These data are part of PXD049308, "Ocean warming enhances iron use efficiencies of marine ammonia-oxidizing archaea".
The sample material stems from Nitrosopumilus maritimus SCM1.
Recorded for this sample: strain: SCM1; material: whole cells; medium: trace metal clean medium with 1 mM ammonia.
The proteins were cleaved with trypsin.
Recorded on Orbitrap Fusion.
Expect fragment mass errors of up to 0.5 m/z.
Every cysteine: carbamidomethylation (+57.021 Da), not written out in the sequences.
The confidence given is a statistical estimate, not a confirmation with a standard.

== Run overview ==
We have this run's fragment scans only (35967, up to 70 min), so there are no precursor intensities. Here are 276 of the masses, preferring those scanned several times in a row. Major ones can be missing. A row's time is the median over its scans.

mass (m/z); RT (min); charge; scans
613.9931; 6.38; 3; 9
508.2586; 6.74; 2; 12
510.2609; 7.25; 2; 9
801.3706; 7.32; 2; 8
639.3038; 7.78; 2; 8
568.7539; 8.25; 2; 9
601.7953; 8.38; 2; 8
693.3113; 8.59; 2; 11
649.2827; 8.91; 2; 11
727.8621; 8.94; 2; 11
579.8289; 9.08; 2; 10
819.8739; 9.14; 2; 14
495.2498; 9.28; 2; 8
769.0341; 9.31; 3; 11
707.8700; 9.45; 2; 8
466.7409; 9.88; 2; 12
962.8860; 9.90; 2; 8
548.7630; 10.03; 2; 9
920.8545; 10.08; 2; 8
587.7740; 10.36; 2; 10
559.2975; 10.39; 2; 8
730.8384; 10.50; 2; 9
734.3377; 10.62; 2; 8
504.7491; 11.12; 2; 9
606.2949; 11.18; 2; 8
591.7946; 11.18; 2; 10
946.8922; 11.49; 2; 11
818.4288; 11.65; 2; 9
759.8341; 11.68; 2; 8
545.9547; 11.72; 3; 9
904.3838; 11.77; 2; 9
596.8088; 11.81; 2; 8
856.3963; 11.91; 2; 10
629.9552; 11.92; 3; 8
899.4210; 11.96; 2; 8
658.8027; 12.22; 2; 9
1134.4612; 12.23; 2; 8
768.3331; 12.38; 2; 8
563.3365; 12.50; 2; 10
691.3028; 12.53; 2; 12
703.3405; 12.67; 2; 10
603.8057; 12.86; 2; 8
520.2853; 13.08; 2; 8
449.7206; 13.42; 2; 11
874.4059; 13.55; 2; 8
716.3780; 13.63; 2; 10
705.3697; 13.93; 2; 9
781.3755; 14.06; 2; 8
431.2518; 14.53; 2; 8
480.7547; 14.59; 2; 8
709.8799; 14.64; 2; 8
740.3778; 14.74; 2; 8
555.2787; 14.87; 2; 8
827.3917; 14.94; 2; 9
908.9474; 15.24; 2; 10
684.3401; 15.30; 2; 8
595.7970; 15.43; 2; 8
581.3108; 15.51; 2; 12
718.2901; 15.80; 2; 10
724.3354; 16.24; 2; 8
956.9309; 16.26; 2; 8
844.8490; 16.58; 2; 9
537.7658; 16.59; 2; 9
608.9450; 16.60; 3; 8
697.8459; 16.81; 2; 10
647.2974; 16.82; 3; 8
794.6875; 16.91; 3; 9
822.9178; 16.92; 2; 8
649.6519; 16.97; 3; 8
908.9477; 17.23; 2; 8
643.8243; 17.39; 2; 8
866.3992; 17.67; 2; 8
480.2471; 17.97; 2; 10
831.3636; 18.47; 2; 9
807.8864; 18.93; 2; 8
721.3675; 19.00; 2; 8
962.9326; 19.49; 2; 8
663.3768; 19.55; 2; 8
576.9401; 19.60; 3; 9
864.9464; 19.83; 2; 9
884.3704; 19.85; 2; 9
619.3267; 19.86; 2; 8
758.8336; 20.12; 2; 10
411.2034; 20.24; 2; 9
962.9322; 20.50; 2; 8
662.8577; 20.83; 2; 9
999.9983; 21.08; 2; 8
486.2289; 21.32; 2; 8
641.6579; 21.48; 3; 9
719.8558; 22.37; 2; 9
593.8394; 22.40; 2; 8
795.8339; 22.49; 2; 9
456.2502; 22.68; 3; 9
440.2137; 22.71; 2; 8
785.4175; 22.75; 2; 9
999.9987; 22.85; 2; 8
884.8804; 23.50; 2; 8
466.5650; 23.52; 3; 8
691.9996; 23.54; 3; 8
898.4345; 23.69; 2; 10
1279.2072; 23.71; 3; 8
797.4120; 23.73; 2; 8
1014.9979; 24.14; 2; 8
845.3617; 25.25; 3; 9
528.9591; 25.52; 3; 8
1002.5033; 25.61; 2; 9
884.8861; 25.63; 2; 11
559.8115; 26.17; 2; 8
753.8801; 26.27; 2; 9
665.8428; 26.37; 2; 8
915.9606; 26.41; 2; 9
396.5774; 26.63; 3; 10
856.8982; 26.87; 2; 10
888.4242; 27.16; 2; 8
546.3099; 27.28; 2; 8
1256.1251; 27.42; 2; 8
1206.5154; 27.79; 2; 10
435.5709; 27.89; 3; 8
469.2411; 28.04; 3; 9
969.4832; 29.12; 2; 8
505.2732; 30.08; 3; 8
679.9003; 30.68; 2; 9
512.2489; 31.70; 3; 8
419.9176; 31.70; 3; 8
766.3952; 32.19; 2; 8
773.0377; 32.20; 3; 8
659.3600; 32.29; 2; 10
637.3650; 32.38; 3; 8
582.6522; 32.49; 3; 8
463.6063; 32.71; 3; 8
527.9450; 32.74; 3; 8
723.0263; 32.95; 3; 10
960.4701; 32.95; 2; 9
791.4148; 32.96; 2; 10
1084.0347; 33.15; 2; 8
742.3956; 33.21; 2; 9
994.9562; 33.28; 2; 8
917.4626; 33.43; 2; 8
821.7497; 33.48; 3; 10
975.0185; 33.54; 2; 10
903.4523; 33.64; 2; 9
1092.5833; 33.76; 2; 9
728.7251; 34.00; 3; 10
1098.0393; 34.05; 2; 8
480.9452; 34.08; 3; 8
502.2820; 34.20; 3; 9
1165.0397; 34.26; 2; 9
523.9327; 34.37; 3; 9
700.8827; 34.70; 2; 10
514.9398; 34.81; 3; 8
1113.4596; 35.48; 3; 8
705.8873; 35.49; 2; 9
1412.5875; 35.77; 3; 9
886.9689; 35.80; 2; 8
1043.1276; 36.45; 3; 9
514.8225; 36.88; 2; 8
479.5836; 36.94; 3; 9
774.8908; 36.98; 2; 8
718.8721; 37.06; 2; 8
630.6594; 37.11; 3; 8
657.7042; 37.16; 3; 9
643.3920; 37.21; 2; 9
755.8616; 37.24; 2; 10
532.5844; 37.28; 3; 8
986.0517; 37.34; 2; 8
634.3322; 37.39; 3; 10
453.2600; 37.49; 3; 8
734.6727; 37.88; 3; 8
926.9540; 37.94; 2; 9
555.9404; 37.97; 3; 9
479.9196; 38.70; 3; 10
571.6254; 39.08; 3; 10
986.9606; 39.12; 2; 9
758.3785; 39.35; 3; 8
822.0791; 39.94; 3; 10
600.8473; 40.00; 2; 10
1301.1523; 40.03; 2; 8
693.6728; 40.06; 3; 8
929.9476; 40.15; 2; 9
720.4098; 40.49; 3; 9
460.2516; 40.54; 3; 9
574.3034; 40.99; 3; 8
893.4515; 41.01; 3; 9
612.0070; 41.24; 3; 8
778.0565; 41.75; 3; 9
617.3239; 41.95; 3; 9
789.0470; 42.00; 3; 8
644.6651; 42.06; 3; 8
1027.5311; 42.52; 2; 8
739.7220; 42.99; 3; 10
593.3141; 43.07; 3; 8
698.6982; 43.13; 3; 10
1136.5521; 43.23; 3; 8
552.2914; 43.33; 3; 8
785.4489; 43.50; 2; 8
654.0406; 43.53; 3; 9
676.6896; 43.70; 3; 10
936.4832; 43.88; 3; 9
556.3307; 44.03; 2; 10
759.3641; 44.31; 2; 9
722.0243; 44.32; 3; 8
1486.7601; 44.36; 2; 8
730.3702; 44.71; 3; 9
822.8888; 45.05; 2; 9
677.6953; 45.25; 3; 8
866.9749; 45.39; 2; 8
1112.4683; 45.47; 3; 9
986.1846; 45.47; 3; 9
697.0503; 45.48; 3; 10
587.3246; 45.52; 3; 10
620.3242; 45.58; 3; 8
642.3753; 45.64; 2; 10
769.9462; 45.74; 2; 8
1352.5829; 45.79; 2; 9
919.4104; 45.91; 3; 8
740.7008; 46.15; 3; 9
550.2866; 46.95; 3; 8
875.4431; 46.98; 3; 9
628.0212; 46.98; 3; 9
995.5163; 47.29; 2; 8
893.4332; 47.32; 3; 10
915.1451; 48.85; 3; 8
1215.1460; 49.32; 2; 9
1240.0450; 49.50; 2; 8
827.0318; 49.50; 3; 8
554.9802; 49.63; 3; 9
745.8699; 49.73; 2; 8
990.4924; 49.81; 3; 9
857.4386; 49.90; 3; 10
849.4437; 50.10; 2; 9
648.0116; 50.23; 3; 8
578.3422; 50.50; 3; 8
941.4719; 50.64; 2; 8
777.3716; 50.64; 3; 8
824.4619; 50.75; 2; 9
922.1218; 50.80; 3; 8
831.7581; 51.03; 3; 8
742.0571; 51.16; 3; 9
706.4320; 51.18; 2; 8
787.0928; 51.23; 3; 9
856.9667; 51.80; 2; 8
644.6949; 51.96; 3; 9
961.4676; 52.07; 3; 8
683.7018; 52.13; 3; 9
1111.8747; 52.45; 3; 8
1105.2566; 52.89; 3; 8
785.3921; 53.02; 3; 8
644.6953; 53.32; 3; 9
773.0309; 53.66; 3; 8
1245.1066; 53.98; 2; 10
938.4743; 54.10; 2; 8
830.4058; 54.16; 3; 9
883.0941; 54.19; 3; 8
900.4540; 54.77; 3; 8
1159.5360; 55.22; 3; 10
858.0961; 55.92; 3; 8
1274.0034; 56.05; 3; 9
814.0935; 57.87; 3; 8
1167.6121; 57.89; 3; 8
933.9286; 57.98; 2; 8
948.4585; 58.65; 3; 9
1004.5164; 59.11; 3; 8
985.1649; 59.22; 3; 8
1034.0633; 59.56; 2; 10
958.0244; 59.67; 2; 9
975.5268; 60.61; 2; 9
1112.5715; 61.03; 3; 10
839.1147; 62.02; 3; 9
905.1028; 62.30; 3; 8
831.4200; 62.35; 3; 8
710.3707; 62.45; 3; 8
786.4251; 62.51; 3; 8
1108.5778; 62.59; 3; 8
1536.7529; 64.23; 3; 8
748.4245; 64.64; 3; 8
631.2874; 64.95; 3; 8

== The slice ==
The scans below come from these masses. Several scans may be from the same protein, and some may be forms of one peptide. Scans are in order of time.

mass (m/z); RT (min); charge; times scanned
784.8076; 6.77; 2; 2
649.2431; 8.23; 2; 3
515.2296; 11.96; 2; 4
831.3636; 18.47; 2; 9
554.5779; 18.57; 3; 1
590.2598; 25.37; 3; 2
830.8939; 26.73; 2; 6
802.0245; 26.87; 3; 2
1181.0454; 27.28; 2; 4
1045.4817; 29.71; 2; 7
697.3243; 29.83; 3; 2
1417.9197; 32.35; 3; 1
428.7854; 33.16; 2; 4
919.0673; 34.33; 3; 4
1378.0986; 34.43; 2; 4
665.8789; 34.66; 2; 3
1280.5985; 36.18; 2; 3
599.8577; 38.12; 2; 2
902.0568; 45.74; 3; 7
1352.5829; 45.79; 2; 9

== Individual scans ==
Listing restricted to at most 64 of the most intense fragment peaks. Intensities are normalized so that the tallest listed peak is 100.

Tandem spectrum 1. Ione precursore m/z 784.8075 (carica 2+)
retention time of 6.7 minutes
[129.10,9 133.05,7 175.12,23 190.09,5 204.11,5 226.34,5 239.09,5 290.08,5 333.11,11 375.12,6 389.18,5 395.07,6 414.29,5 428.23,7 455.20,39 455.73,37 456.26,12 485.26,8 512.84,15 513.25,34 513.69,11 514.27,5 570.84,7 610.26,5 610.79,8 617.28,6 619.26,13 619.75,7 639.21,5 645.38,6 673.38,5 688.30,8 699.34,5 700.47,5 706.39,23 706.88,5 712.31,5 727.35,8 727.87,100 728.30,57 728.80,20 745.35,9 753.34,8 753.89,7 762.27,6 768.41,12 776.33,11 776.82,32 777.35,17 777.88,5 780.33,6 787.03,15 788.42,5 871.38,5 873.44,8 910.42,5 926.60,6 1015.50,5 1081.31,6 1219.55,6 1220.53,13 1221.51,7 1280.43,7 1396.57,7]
Putative IDs:
- DGCPDDFGSGDRDR: 0.99
Peak identities:
175.12: y(1)
290.08: y(2)
333.11: b(3)
428.23: y(3)-H2O
455.20: y(8) 2+
512.84: y(9) 2+
619.26: y(11) 2+
688.30: y(6)-NH3
727.35: y(13) 2+
745.35: y(7)-NH3
762.27: y(7)
1219.55: y(11)-NH3
1396.57: y(12)

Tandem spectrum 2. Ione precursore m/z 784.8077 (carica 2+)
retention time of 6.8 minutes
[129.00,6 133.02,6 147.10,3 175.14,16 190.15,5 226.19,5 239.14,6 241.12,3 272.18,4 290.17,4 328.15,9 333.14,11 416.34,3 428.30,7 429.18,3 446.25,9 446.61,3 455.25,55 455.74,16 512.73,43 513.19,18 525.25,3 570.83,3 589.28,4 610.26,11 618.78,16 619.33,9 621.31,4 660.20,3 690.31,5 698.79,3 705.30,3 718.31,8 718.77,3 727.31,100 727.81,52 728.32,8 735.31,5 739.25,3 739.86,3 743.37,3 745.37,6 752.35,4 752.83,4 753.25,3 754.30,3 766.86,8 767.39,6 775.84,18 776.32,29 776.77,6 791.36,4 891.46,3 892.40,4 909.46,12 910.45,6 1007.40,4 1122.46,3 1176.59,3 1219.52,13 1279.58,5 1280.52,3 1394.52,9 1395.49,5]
Same precursor as scan 1 and at about the same time. Shared peaks include that scan's b(3), y(1), y(2), y(8) 2+, y(9) 2+, y(11) 2+ and y(13) 2+.
Putative IDs:
- DGCPDDFGSGDRDR: 0.99
Peak identities:
175.14: y(1)
272.18: y(2)-H2O
290.17: y(2)
333.14: b(3)
428.30: y(3)-H2O
446.25: y(3)
455.25: y(8) 2+
512.73: y(9) 2+
618.78: y(11) 2+
660.20: b(6)
698.79: y(12) 2+
705.30: y(6)
727.31: y(13) 2+
745.37: y(7)-NH3
775.84: parent-H2O 2+
891.46: y(8)-H2O
892.40: y(8)-NH3
909.46: y(8)
910.45: y(8) isotope
1007.40: y(9)-NH3
1122.46: y(10)-NH3
1219.52: y(11)-NH3
1279.58: b(12)
1280.52: b(12) isotope
1394.52: b(13)
1395.49: b(13) isotope

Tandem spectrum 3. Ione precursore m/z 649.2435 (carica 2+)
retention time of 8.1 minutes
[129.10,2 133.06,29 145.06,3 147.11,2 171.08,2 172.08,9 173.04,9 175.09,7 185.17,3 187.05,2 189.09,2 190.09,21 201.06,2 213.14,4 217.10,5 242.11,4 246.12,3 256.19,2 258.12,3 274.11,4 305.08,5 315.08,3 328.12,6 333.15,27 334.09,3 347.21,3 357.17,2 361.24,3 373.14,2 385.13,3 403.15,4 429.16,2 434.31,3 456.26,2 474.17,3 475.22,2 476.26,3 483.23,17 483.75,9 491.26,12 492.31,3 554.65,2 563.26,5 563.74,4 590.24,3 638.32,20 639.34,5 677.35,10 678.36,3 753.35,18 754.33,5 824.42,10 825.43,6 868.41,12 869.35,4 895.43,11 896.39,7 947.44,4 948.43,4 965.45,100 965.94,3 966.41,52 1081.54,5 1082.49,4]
Compared with scan 1, this peptide measures about 271.13 Da lighter. Recurring here: scan 1's b(3) and y(1). Moved by the same mass, divided by the ion's charge: that scan's y(7) to 491.26 (y(5) here), y(11) 2+ to 483.23 (y(9) 2+ here).
Putative IDs:
- DGCPDDFGSGDR: 0.99
Peak identities:
145.06: a(2)
173.04: b(2)
175.09: y(1)
305.08: a(3)
315.08: b(3)-H2O
333.15: b(3)
347.21: y(3)
434.31: y(4)
483.23: y(9) 2+
491.26: y(5)
492.31: y(5) isotope
563.26: y(10) 2+
638.32: y(6)
639.34: y(6) isotope
753.35: y(7)
754.33: y(7) isotope
868.41: y(8)
869.35: y(8) isotope
947.44: y(9)-H2O
965.45: y(9)

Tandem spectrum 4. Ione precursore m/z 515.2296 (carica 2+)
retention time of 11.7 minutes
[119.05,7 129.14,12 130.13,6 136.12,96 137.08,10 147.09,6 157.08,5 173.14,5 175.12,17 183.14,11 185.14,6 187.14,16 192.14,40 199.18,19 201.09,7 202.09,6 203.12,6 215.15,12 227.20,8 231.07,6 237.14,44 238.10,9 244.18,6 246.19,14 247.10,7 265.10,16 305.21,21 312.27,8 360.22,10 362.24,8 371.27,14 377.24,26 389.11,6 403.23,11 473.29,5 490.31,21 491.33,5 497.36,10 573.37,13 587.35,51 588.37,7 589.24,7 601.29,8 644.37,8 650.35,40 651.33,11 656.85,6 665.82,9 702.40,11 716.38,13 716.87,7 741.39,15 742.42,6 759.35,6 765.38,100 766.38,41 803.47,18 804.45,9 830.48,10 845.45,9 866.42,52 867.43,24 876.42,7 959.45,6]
Putative IDs:
- YTDCIMAR: 0.99
Peak identities:
157.08: y(1)-H2O
175.12: y(1)
237.14: a(2)
246.19: y(2)
265.10: b(2)
360.22: y(3)-NH3
362.24: b(3)-H2O
377.24: y(3)
473.29: y(4)-NH3
490.31: y(4)
491.33: y(4) isotope
650.35: y(5)
651.33: y(5) isotope
765.38: y(6)
766.38: y(6) isotope
866.42: y(7)
867.43: y(7) isotope

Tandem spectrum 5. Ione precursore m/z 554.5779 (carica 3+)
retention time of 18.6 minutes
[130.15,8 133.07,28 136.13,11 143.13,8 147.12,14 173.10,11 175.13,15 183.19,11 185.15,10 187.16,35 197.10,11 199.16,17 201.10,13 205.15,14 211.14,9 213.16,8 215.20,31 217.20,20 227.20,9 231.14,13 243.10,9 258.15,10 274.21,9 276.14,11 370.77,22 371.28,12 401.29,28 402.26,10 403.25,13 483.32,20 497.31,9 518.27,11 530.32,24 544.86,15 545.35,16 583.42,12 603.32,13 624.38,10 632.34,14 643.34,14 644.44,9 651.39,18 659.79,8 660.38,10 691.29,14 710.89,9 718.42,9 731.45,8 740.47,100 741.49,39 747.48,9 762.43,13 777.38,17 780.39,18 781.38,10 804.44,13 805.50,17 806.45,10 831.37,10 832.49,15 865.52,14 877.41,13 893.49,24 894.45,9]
Putative IDs:
- IMDTDDACPLEPER: 0.99
Peak identities:
175.13: y(1)
217.20: a(2)
227.20: b(2)-H2O
370.77: y(6) 2+
401.29: y(3)
402.26: y(3) isotope
530.32: y(4)
643.34: y(5)
691.29: b(6)
740.47: y(6)
741.49: y(6) isotope
762.43: b(7)

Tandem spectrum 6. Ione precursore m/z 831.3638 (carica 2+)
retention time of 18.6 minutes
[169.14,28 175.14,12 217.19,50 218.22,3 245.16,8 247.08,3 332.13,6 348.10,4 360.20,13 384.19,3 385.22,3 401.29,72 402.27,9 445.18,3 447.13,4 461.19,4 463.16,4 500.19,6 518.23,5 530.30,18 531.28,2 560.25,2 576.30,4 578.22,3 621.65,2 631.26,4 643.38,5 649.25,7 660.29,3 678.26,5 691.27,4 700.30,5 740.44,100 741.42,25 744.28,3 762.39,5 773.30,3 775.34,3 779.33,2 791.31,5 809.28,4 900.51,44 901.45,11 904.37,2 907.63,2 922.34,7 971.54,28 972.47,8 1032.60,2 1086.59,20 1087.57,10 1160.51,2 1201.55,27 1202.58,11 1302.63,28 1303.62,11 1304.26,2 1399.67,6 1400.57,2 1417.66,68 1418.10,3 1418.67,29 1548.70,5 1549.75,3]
The same neutral mass as scan 5, at another charge and at about the same time. Recurring here: that scan's b(6), b(7), y(1), y(3), y(4), y(5) and y(6).
Putative IDs:
- IMDTDDACPLEPER: 0.99
Peak identities:
175.14: y(1)
217.19: a(2)
245.16: b(2)
332.13: a(3)
360.20: b(3)
384.19: y(3)-NH3
401.29: y(3)
402.27: y(3) isotope
461.19: b(4)
530.30: y(4)
531.28: y(4) isotope
576.30: b(5)
643.38: y(5)
691.27: b(6)
740.44: y(6)
741.42: y(6) isotope
744.28: b(7)-H2O
762.39: b(7)
900.51: y(7)
901.45: y(7) isotope
904.37: b(8)-H2O
922.34: b(8)
971.54: y(8)
972.47: y(8) isotope
1086.59: y(9)
1087.57: y(9) isotope
1201.55: y(10)
1202.58: y(10) isotope
1302.63: y(11)
1303.62: y(11) isotope
1399.67: y(12)-H2O
1417.66: y(12)
1548.70: y(13)
1549.75: y(13) isotope

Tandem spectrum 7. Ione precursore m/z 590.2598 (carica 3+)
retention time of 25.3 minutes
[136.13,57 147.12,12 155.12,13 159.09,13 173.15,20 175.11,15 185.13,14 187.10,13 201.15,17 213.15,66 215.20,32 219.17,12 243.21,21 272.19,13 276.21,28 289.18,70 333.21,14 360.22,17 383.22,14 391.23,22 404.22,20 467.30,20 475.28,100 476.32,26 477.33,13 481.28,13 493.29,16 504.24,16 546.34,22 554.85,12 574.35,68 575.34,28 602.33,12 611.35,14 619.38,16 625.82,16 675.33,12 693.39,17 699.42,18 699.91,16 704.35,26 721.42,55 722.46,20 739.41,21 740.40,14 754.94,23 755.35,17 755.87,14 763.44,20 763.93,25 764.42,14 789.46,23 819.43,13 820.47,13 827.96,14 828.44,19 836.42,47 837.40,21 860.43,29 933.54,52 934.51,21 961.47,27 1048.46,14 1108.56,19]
Putative IDs:
- FQDLDGCPDFVADNR: 0.99
Peak identities:
175.11: y(1)
272.19: y(2)-NH3
276.21: b(2)
289.18: y(2)
391.23: b(3)
404.22: y(3)
467.30: y(8) 2+ or b(8) 2+
475.28: y(4)
476.32: y(4) isotope
504.24: b(4)
574.35: y(5)
575.34: y(5) isotope
602.33: b(5)-NH3
619.38: b(5)
704.35: y(6)-NH3
721.42: y(6)
722.46: y(6) isotope
836.42: y(7) or b(7)
933.54: y(8)
934.51: y(8) isotope
1048.46: b(9)

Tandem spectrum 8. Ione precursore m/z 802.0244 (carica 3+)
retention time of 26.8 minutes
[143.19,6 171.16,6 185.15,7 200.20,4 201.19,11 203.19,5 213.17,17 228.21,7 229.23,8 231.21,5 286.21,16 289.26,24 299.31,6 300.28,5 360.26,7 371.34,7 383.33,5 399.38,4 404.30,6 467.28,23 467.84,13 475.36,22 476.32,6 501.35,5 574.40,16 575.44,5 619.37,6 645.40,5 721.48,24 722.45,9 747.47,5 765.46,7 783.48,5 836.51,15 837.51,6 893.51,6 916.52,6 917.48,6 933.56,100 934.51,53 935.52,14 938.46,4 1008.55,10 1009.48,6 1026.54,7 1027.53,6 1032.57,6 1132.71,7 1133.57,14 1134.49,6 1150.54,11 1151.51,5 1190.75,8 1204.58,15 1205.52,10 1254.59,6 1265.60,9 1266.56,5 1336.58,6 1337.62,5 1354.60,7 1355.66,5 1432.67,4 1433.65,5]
Against scan 7, this peptide measures about 635.29 Da heavier. The peaks in common include scan 7's y(2), y(3), y(4), y(5), y(6) and y(8). Shifted by that mass: that scan's b(3) to 1026.54 (b(8) here), b(5) to 1254.59 (b(10) here).
Putative IDs:
- ETYNKFQDLDGCPDFVADNR: 0.99
Peak identities:
203.19: a(2)
213.17: b(2)-H2O
231.21: b(2)
289.26: y(2)
404.30: y(3)
467.28: y(8) 2+
475.36: y(4)
476.32: y(4) isotope
574.40: y(5)
575.44: y(5) isotope
721.48: y(6)
722.45: y(6) isotope
747.47: y(13) 2+
765.46: b(6)-H2O
783.48: b(6)
836.51: y(7)
837.51: y(7) isotope
893.51: b(7)-H2O
933.56: y(8)
934.51: y(8) isotope
1008.55: b(8)-H2O
1026.54: b(8)
1133.57: y(10)-NH3
1134.49: y(10)-NH3 isotope
1150.54: y(10)
1151.51: y(10) isotope
1254.59: b(10)
1265.60: y(11)
1266.56: y(11) isotope

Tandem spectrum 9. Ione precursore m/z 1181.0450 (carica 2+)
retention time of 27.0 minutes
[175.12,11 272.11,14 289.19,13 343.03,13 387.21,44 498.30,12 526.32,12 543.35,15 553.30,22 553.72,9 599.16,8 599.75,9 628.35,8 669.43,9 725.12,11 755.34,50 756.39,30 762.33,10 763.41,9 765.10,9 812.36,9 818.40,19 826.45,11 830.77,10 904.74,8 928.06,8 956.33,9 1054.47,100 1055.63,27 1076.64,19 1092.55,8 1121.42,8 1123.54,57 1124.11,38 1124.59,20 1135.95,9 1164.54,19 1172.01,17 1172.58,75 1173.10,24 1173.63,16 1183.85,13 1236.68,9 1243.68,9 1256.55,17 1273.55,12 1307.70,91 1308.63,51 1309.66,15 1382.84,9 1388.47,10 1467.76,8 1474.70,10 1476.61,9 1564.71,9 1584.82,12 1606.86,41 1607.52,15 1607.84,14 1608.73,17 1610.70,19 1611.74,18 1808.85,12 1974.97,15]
Putative IDs:
- DRDGVPDAIDACPLSPETYNR: 0.99
Peak identities:
175.12: y(1)
272.11: b(2)
289.19: y(2)
387.21: b(3)
526.32: b(5)-NH3
543.35: b(5)
553.30: y(4)
755.34: b(7)
756.39: b(7) isotope
762.33: y(6)-NH3
826.45: b(8)
1054.47: b(10)
1055.63: b(10) isotope
1076.64: y(9)
1123.54: y(20) 2+
1172.01: parent-H2O 2+
1236.68: y(10)
1307.70: y(11)
1308.63: y(11) isotope
1467.76: a(14)
1564.71: b(15)-H2O
1606.86: y(14)
1808.85: b(17)
1974.97: y(18)

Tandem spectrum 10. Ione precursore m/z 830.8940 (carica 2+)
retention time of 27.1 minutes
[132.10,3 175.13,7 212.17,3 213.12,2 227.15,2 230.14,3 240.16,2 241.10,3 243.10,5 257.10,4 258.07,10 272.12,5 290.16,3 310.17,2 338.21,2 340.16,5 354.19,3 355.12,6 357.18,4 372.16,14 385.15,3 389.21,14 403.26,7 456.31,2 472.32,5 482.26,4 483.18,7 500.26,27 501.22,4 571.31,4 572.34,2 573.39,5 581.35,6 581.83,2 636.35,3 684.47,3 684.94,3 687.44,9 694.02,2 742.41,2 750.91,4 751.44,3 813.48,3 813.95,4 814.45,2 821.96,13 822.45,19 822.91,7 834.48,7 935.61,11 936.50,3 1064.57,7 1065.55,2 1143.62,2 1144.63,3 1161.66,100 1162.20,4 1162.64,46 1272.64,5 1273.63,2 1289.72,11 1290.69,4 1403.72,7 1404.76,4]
Putative IDs:
- CPNQPETFNGILDR: 0.99
Peak identities:
175.13: y(1)
230.14: a(2)
240.16: b(2)-H2O
241.10: b(2)-NH3
258.07: b(2)
272.12: y(2)-H2O
290.16: y(2)
354.19: b(3)-H2O
355.12: b(3)-NH3
372.16: b(3)
403.26: y(3)
472.32: a(4)
482.26: b(4)-H2O
483.18: b(4)-NH3
500.26: b(4)
501.22: b(4) isotope
573.39: y(5)
581.35: y(10) 2+
687.44: y(6)
750.91: y(13) 2+
821.96: parent-H2O 2+
834.48: y(7)
935.61: y(8)
936.50: y(8) isotope
1064.57: y(9)
1065.55: y(9) isotope
1143.62: y(10)-H2O
1144.63: y(10)-NH3
1161.66: y(10)
1272.64: y(11)-NH3
1273.63: y(11)-NH3 isotope
1289.72: y(11)
1290.69: y(11) isotope
1403.72: y(12)
1404.76: y(12) isotope

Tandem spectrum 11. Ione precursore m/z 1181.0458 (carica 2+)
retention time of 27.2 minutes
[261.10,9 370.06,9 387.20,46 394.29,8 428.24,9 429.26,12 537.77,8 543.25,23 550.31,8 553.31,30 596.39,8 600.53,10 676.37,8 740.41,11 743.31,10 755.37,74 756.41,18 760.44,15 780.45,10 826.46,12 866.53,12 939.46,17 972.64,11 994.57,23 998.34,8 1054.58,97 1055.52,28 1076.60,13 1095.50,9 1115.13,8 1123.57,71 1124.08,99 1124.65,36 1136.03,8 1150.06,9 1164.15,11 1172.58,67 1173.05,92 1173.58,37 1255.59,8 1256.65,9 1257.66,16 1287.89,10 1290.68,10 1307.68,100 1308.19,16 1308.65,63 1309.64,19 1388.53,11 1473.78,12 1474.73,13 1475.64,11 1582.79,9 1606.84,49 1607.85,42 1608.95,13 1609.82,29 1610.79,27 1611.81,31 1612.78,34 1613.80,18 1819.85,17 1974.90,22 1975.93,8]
The same precursor as scan 9 and at about the same time. Shared peaks include scan 9's b(8), b(10), y(4), y(9), y(11), y(14), y(18) and y(20) 2+.
Putative IDs:
- DRDGVPDAIDACPLSPETYNR: 0.99
Peak identities:
370.06: b(3)-NH3
387.20: b(3)
543.25: b(5)
553.31: y(4)
755.37: b(7)
756.41: b(7) isotope
826.46: b(8)
866.53: y(7)
939.46: b(9)
1054.58: b(10)
1055.52: b(10) isotope
1076.60: y(9)
1123.57: y(20) 2+
1290.68: y(11)-NH3
1307.68: y(11)
1582.79: b(15)
1606.84: y(14)
1607.85: y(14) isotope
1974.90: y(18)
1975.93: y(18) isotope

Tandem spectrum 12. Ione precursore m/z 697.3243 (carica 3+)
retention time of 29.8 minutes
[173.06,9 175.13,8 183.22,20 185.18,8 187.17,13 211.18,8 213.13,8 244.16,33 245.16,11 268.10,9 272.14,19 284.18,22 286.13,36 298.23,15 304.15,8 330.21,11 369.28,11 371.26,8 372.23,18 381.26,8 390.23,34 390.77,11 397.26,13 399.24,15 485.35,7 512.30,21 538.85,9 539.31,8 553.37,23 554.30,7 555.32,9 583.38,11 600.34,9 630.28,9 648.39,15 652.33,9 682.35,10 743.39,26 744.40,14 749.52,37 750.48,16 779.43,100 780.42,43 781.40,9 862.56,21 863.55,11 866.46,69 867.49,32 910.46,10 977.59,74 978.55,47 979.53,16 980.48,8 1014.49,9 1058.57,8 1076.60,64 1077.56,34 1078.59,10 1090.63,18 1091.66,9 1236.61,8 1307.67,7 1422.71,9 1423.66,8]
Compared with scan 9, this peptide measures about 271.12 Da lighter. Recurring here: scan 9's y(1), y(4), y(9), y(10) and y(11). Shifted by that mass: that scan's b(5) to 272.14 (b(3) here), b(8) to 555.32 (b(6) here).
Putative IDs:
- DGVPDAIDACPLSPETYNR: 0.99
Peak identities:
173.06: b(2)
175.13: y(1)
185.18: b(4) 2+
244.16: a(3)
272.14: b(3)
369.28: b(4)
381.26: y(6)-H2O 2+
390.23: y(6) 2+
538.85: y(9) 2+
553.37: y(4)
554.30: y(4) isotope
555.32: b(6)
682.35: y(5)
779.43: y(6)
780.42: y(6) isotope
866.46: y(7)
867.49: y(7) isotope
979.53: y(8)
980.48: y(8) isotope
1014.49: b(10)
1058.57: y(9)-H2O
1076.60: y(9)
1077.56: y(9) isotope
1236.61: y(10)
1307.67: y(11)
1422.71: y(12)
1423.66: y(12) isotope

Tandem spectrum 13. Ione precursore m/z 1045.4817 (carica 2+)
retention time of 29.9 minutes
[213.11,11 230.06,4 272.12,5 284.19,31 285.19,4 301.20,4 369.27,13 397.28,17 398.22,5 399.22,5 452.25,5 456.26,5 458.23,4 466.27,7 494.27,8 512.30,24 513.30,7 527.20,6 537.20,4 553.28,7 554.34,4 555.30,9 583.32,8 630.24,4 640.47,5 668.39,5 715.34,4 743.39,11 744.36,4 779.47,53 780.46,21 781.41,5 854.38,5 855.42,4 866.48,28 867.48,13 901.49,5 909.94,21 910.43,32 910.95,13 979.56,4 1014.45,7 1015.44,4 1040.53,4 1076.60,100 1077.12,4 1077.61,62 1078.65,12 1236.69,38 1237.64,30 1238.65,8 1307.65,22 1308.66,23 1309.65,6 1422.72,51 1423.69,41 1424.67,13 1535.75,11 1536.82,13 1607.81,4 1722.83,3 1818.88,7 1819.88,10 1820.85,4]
The same neutral mass as scan 12, at another charge and at about the same time. Shared peaks include scan 12's y(4), y(6), y(7), y(8), y(9), y(10), y(11) and y(12).
Putative IDs:
- DGVPDAIDACPLSPETYNR: 0.99
Peak identities:
369.27: b(4)
452.25: y(3)
456.26: a(5)
466.27: b(5)-H2O
527.20: a(6)
537.20: b(6)-H2O
553.28: y(4)
555.30: b(6)
640.47: a(7)
668.39: b(7)
779.47: y(6)
780.46: y(6) isotope
854.38: b(9)
866.48: y(7)
867.48: y(7) isotope
909.94: y(16) 2+
979.56: y(8)
1014.45: b(10)
1015.44: b(10) isotope
1076.60: y(9)
1236.69: y(10)
1237.64: y(10) isotope
1307.65: y(11)
1422.72: y(12)
1423.69: y(12) isotope
1535.75: y(13)
1536.82: y(13) isotope
1818.88: y(16)

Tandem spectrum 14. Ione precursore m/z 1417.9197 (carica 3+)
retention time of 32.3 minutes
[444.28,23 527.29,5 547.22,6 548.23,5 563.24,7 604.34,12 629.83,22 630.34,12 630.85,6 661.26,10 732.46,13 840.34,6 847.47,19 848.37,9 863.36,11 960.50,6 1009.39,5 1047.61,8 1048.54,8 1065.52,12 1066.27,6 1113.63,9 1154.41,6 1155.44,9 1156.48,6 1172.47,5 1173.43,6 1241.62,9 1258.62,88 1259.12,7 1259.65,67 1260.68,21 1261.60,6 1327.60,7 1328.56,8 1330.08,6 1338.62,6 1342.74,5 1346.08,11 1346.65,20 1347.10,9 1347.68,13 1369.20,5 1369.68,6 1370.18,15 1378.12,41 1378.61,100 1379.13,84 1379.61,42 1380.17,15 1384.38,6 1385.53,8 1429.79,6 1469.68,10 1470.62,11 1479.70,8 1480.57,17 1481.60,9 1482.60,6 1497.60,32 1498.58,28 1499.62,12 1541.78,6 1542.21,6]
Putative IDs:
- YNGFQDDDGCPDIPPYTSDSDSDM[Oxidation]DGIPNSIDQCPTVK: 0.90
Peak identities:
444.28: y(4)
604.34: y(5)
629.83: y(11) 2+
732.46: y(6)
840.34: b(7)
847.47: y(7)
848.37: y(7) isotope
960.50: y(8)
1047.61: y(9)
1154.41: b(10)-H2O
1155.44: b(10)-NH3
1156.48: b(10)-NH3 isotope
1172.47: b(10)
1241.62: y(11)-NH3
1258.62: y(11)
1346.08: b(24)-H2O 2+
1369.20: y(25)-H2O 2+
1378.12: y(25) 2+
1384.38: b(12)
1480.57: b(13)-NH3
1481.60: b(13)-NH3 isotope
1497.60: b(13) or b(27) 2+

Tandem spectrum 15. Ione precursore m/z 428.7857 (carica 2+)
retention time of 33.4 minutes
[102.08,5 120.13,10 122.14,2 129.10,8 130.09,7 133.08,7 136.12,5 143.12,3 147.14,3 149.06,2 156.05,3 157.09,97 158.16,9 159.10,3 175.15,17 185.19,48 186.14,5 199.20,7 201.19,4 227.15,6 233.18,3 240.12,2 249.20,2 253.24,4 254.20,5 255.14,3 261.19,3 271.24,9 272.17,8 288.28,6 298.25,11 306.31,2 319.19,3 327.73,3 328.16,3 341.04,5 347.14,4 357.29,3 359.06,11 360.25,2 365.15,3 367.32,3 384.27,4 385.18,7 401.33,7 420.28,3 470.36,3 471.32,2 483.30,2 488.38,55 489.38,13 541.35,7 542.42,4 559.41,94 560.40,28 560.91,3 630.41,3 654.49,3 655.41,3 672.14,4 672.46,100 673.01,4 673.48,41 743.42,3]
Putative IDs:
- ALLASLIR: 0.99
Peak identities:
157.09: a(2)
175.15: y(1)
185.19: b(2)
271.24: y(2)-NH3 or y(5)-H2O 2+
288.28: y(2)
298.25: b(3)
401.33: y(3)
470.36: y(4)-H2O
488.38: y(4)
489.38: y(4) isotope
559.41: y(5)
560.40: y(5) isotope
672.46: y(6)

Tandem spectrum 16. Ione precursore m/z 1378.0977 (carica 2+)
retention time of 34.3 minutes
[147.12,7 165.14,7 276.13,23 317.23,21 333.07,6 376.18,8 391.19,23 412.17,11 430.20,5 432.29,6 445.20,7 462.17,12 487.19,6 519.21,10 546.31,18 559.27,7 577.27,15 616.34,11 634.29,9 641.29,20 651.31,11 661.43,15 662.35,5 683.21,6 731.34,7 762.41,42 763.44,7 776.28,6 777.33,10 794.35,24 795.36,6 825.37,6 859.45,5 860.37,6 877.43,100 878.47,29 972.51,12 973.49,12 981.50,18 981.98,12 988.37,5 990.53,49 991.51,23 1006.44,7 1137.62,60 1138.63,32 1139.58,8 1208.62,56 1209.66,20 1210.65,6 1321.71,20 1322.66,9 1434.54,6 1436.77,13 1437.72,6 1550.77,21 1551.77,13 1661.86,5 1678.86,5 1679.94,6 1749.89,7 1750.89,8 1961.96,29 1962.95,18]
Putative IDs:
- FQDADGCPDAQNDLAFIDTDNDGIK: 0.99
Peak identities:
147.12: y(1)
276.13: b(2)
317.23: y(3)
391.19: b(3)
432.29: y(4)
445.20: b(4)-NH3
462.17: b(4)
546.31: y(5)
559.27: b(5)-H2O
577.27: b(5)
616.34: b(6)-H2O
634.29: b(6)
661.43: y(6)
662.35: y(6) isotope
762.41: y(7)
763.44: y(7) isotope
776.28: b(7)-H2O
777.33: b(7)-NH3
794.35: b(7)
795.36: b(7) isotope
859.45: y(8)-H2O
860.37: y(8)-NH3
877.43: y(8)
878.47: y(8) isotope
972.51: y(9)-H2O or y(18)-H2O 2+
981.50: y(18) 2+
988.37: b(9)-H2O
990.53: y(9)
991.51: y(9) isotope
1006.44: b(9)
1137.62: y(10)
1138.63: y(10) isotope
1208.62: y(11)
1209.66: y(11) isotope
1321.71: y(12)
1322.66: y(12) isotope
1434.54: b(13)
1436.77: y(13)
1437.72: y(13) isotope
1550.77: y(14)
1551.77: y(14) isotope
1661.86: y(15)-NH3
1678.86: y(15)
1679.94: y(15) isotope
1749.89: y(16)
1750.89: y(16) isotope
1961.96: y(18)
1962.95: y(18) isotope

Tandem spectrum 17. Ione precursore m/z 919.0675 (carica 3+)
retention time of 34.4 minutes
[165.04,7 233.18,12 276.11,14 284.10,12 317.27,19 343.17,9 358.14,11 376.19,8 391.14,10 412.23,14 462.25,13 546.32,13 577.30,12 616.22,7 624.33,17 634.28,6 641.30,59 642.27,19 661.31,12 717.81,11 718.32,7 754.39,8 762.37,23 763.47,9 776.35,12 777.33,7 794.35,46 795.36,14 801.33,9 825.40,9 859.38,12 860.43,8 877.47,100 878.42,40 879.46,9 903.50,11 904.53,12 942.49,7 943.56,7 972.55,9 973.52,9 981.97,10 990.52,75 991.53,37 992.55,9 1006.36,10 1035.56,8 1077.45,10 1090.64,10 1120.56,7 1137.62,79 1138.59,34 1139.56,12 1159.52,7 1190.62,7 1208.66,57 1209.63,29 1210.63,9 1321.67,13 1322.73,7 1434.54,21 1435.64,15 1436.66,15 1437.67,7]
Same neutral mass as scan 16, at another charge and at about the same time. Recurring here: that scan's y(5), y(7), y(8), y(9), y(10), y(11), y(12) and y(13).
Putative IDs:
- FQDADGCPDAQNDLAFIDTDNDGIK: 0.99
Peak identities:
276.11: b(2)
317.27: y(3)
391.14: b(3)
462.25: b(4)
546.32: y(5)
577.30: b(5)
616.22: b(6)-H2O
634.28: b(6)
661.31: y(6) or y(12) 2+
717.81: b(13) 2+
762.37: y(7)
763.47: y(7) isotope
776.35: b(7)-H2O or y(14) 2+
794.35: b(7)
795.36: b(7) isotope
859.38: y(8)-H2O
877.47: y(8)
878.42: y(8) isotope
972.55: y(9)-H2O or y(18)-H2O 2+
973.52: y(9)-NH3
990.52: y(9)
991.53: y(9) isotope
1006.36: b(9)
1077.45: b(10)
1120.56: y(10)-NH3
1137.62: y(10)
1138.59: y(10) isotope
1190.62: y(11)-H2O
1208.66: y(11)
1209.63: y(11) isotope
1321.67: y(12)
1322.73: y(12) isotope
1434.54: b(13)
1435.64: b(13) isotope
1436.66: y(13)
1437.67: y(13) isotope

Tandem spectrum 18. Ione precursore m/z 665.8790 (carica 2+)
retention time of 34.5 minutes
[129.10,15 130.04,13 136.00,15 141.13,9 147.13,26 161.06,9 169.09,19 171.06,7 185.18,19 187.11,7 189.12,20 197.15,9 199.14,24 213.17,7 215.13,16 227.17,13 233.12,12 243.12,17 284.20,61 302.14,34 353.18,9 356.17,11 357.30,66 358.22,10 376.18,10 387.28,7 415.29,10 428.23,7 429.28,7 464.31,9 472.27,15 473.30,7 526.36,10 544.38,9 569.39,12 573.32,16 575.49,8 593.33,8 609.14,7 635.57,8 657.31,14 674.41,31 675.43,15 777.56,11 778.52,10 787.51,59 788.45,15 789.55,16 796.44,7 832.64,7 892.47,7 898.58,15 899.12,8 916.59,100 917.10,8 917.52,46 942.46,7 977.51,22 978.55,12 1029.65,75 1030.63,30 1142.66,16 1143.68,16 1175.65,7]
Putative IDs:
- STIIELTTDPLK: 0.99
Peak identities:
129.10: y(1)-H2O
147.13: y(1)
161.06: a(2)
171.06: b(2)-H2O
189.12: b(2)
243.12: y(2)-NH3
284.20: b(3)-H2O
302.14: b(3)
357.30: y(3)
358.22: y(3) isotope
387.28: a(4)
415.29: b(4)
472.27: y(4)
526.36: b(5)-H2O
544.38: b(5)
573.32: y(5)
674.41: y(6)
675.43: y(6) isotope
787.51: y(7)
788.45: y(7) isotope
916.59: y(8)
1029.65: y(9)
1030.63: y(9) isotope
1142.66: y(10)

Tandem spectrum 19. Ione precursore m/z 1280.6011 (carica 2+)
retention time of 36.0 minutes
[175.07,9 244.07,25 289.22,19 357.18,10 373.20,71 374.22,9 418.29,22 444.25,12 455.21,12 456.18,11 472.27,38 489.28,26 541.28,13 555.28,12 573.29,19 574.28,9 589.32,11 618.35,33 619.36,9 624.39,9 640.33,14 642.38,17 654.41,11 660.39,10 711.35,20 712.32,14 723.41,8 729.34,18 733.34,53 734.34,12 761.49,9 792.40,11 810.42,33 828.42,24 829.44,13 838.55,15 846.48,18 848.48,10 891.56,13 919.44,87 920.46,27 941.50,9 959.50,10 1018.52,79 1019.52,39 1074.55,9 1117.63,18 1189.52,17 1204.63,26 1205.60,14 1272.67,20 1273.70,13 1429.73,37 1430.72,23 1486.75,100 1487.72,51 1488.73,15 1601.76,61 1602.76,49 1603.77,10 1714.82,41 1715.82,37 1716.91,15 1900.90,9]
Putative IDs:
- DQEVTSSVIDGPQSVVWDEAENR: 0.99
Peak identities:
175.07: y(1)
244.07: b(2)
289.22: y(2)
373.20: b(3)
374.22: b(3) isotope
418.29: y(3)
444.25: a(4)
455.21: b(4)-NH3
472.27: b(4)
489.28: y(4)
555.28: b(5)-H2O
573.29: b(5)
574.28: b(5) isotope
618.35: y(5)
619.36: y(5) isotope
642.38: b(6)-H2O
660.39: b(6)
729.34: b(7)-H2O
733.34: y(6)
734.34: y(6) isotope
792.40: y(14)-H2O 2+
828.42: b(8)-H2O
846.48: b(8)
919.44: y(7)
920.46: y(7) isotope
941.50: b(9)-H2O
959.50: b(9)
1018.52: y(8)
1019.52: y(8) isotope
1074.55: b(10)
1117.63: y(9)
1204.63: y(10)
1205.60: y(10) isotope
1429.73: y(12)
1430.72: y(12) isotope
1486.75: y(13)
1487.72: y(13) isotope
1601.76: y(14)
1602.76: y(14) isotope
1714.82: y(15)
1715.82: y(15) isotope
1900.90: y(17)

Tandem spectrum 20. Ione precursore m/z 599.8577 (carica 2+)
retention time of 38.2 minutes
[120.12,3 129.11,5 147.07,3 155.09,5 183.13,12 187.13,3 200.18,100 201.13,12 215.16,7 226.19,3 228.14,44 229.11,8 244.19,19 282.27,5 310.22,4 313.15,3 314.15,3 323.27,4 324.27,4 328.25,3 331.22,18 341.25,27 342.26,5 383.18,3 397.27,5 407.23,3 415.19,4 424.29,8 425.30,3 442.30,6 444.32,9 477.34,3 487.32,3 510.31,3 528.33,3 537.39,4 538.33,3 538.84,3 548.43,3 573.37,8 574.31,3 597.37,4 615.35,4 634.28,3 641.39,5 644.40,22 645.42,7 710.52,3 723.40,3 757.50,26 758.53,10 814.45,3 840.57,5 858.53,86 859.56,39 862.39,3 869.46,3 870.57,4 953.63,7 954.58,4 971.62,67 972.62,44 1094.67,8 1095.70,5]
Putative IDs:
- NLLTLAELSPK: 0.99
Peak identities:
129.11: y(1)-H2O
147.07: y(1)
200.18: a(2)
226.19: y(2)-H2O
228.14: b(2)
244.19: y(2)
323.27: b(3)-H2O
331.22: y(3)
341.25: b(3)
424.29: b(4)-H2O
442.30: b(4)
444.32: y(4)
537.39: b(5)-H2O
573.37: y(5)
574.31: y(5) isotope
644.40: y(6)
645.42: y(6) isotope
757.50: y(7)
758.53: y(7) isotope
858.53: y(8)
859.56: y(8) isotope
953.63: y(9)-H2O
971.62: y(9)
972.62: y(9) isotope

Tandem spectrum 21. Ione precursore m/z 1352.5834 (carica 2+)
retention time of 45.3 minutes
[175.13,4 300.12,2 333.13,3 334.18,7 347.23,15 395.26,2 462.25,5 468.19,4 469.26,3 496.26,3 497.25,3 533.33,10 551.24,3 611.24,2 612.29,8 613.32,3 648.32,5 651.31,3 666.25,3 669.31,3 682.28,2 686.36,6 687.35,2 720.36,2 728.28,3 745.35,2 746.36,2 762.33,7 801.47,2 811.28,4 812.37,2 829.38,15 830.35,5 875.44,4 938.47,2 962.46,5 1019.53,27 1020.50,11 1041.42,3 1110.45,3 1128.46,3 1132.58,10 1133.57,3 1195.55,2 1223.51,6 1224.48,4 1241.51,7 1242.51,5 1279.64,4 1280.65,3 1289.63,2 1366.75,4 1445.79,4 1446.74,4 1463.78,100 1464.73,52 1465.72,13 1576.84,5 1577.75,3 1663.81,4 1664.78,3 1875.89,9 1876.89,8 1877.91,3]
Putative IDs:
- FADYDGCPDSIPSFIGSLNDADGDR: 0.99
Peak identities:
175.13: y(1)
334.18: b(3)
347.23: y(3)
462.25: y(4)
497.25: b(4)
533.33: y(5)
612.29: b(5)
613.32: b(5) isotope
648.32: y(6)
651.31: b(6)-H2O
669.31: b(6)
745.35: y(7)-NH3
762.33: y(7)
801.47: a(7)
811.28: b(7)-H2O
812.37: b(7)-H2O isotope
829.38: b(7)
830.35: b(7) isotope
875.44: y(8)
938.47: y(18) 2+
962.46: y(9)
1019.53: y(10)
1020.50: y(10) isotope
1041.42: b(9)
1110.45: b(10)-H2O
1128.46: b(10)
1132.58: y(11)
1133.57: y(11) isotope
1223.51: b(11)-H2O
1241.51: b(11)
1242.51: b(11) isotope
1279.64: y(12)
1280.65: y(12) isotope
1366.75: y(13)
1445.79: y(14)-H2O
1446.74: y(14)-NH3
1463.78: y(14)
1464.73: y(14) isotope
1576.84: y(15)
1577.75: y(15) isotope
1663.81: y(16)
1664.78: y(16) isotope
1875.89: y(18)
1876.89: y(18) isotope

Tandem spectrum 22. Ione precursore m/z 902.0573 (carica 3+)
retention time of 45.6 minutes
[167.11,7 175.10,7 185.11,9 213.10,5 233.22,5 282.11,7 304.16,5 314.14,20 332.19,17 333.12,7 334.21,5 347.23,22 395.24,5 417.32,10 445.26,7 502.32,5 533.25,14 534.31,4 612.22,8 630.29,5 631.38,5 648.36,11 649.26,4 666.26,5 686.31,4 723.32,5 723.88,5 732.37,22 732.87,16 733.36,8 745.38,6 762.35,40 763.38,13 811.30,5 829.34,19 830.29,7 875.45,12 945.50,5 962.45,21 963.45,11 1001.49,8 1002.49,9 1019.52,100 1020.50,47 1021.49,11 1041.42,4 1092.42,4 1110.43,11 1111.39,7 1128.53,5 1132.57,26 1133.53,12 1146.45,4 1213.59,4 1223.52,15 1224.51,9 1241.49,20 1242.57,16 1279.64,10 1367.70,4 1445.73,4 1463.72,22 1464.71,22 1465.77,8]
Same neutral mass as scan 21, at another charge and at about the same time. Shared peaks include that scan's y(6), y(7), y(8), y(9), y(10), y(11), y(12) and y(14).
Putative IDs:
- FADYDGCPDSIPSFIGSLNDADGDR: 0.99
Peak identities:
175.10: y(1)
334.21: b(3)
347.23: y(3)
445.26: y(4)-NH3
533.25: y(5)
534.31: y(5) isotope
612.22: b(5)
630.29: y(6)-H2O
648.36: y(6)
649.26: y(6) isotope
732.37: y(14) 2+
745.38: y(7)-NH3
762.35: y(7)
763.38: y(7) isotope
811.30: b(7)-H2O
829.34: b(7)
830.29: b(7) isotope
875.45: y(8)
945.50: y(9)-NH3
962.45: y(9)
963.45: y(9) isotope
1001.49: y(10)-H2O
1002.49: y(10)-NH3
1019.52: y(10)
1020.50: y(10) isotope
1041.42: b(9)
1110.43: b(10)-H2O
1111.39: b(10)-H2O isotope
1128.53: b(10)
1132.57: y(11)
1133.53: y(11) isotope
1213.59: a(11)
1223.52: b(11)-H2O
1224.51: b(11)-H2O isotope
1241.49: b(11)
1242.57: b(11) isotope
1279.64: y(12)
1445.73: y(14)-H2O
1463.72: y(14)
1464.71: y(14) isotope

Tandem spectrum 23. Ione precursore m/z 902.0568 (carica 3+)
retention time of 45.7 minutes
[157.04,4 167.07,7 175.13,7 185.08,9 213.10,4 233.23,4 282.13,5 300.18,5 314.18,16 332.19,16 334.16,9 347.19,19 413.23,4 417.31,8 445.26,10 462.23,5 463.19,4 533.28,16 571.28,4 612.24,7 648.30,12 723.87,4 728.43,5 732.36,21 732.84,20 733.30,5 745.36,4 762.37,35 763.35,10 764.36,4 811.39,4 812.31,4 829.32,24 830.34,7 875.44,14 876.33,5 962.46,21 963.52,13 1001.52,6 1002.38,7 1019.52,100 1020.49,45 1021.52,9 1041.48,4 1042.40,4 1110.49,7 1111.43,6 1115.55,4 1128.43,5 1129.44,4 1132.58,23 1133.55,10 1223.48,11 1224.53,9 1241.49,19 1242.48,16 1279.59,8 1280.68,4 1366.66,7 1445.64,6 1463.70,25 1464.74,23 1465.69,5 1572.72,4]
The same precursor as scan 22 and at about the same time. The peaks in common include scan 22's y(7), y(8), y(9), y(10), y(11), y(12), y(14) and y(14) 2+.
Putative IDs:
- FADYDGCPDSIPSFIGSLNDADGDR: 0.99
Peak identities:
175.13: y(1)
334.16: b(3)
347.19: y(3)
445.26: y(4)-NH3
462.23: y(4)
533.28: y(5)
612.24: b(5)
648.30: y(6)
732.36: y(14) 2+
745.36: y(7)-NH3
762.37: y(7)
763.35: y(7) isotope
811.39: b(7)-H2O
829.32: b(7)
830.34: b(7) isotope
875.44: y(8)
876.33: y(8) isotope
962.46: y(9)
963.52: y(9) isotope
1001.52: y(10)-H2O
1002.38: y(10)-NH3
1019.52: y(10)
1020.49: y(10) isotope
1041.48: b(9)
1110.49: b(10)-H2O
1115.55: y(11)-NH3
1128.43: b(10)
1129.44: b(10) isotope
1132.58: y(11)
1133.55: y(11) isotope
1223.48: b(11)-H2O
1224.53: b(11)-H2O isotope
1241.49: b(11)
1242.48: b(11) isotope
1279.59: y(12)
1280.68: y(12) isotope
1366.66: y(13)
1463.70: y(14)
1464.74: y(14) isotope
1572.72: b(14)

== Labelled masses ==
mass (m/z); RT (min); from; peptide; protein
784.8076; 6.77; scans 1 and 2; DGCPDDFGSGDRDR; AAA ATPase containing von Willebrand factor type A (VWA) domain (A9A4X0)
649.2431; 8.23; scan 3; DGCPDDFGSGDR; AAA ATPase containing von Willebrand factor type A (VWA) domain (A9A4X0)
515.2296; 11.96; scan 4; YTDCIMAR; Ornithine carbamoyltransferase (A9A594)
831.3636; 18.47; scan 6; IMDTDDACPLEPER; AAA ATPase containing von Willebrand factor type A (VWA) domain (A9A4X0)
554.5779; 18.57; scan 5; IMDTDDACPLEPER; AAA ATPase containing von Willebrand factor type A (VWA) domain (A9A4X0)
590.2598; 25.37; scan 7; FQDLDGCPDFVADNR; AAA ATPase containing von Willebrand factor type A (VWA) domain (A9A4X0)
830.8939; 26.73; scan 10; CPNQPETFNGILDR; AAA ATPase containing von Willebrand factor type A (VWA) domain (A9A4X0)
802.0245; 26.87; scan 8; ETYNKFQDLDGCPDFVADNR; AAA ATPase containing von Willebrand factor type A (VWA) domain (A9A4X0)
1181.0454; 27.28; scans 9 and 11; DRDGVPDAIDACPLSPETYNR; AAA ATPase containing von Willebrand factor type A (VWA) domain (A9A4X0)
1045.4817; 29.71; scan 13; DGVPDAIDACPLSPETYNR; AAA ATPase containing von Willebrand factor type A (VWA) domain (A9A4X0)
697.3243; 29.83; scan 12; DGVPDAIDACPLSPETYNR; AAA ATPase containing von Willebrand factor type A (VWA) domain (A9A4X0)
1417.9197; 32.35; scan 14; YNGFQDDDGCPDIPPYTSDSDSDM[Oxidation]DGIPNSIDQCPTVK; AAA ATPase containing von Willebrand factor type A (VWA) domain (A9A4X0)
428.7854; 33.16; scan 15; ALLASLIR; Ornithine carbamoyltransferase (A9A594)
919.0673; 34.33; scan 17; FQDADGCPDAQNDLAFIDTDNDGIK; AAA ATPase containing von Willebrand factor type A (VWA) domain (A9A4X0)
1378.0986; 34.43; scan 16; FQDADGCPDAQNDLAFIDTDNDGIK; AAA ATPase containing von Willebrand factor type A (VWA) domain (A9A4X0)
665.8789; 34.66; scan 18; STIIELTTDPLK; Ornithine carbamoyltransferase (A9A594)
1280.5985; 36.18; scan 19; DQEVTSSVIDGPQSVVWDEAENR; Ornithine carbamoyltransferase (A9A594)
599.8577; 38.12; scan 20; NLLTLAELSPK; Ornithine carbamoyltransferase (A9A594)
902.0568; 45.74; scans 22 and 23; FADYDGCPDSIPSFIGSLNDADGDR; AAA ATPase containing von Willebrand factor type A (VWA) domain (A9A4X0)
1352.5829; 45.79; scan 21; FADYDGCPDSIPSFIGSLNDADGDR; AAA ATPase containing von Willebrand factor type A (VWA) domain (A9A4X0)

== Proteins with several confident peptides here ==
- Scans 1, 2, 3, 5, 6, 7, 8, 9, 10, 11, 12, 13, 14, 16, 17, 21, 22 and 23: 11 peptides of AAA ATPase containing von Willebrand factor type A (VWA) domain (Nmar_1528, A9A4X0). These scans cover residues 103-174 and 230-326 of its 792 residues.
- Scans 4, 15, 18, 19 and 20: 5 peptides of Ornithine carbamoyltransferase (Nmar_0397, A9A594). These scans cover residues 7-17, 99-106, 201-212, 268-290 and 296-303 of its 304 residues.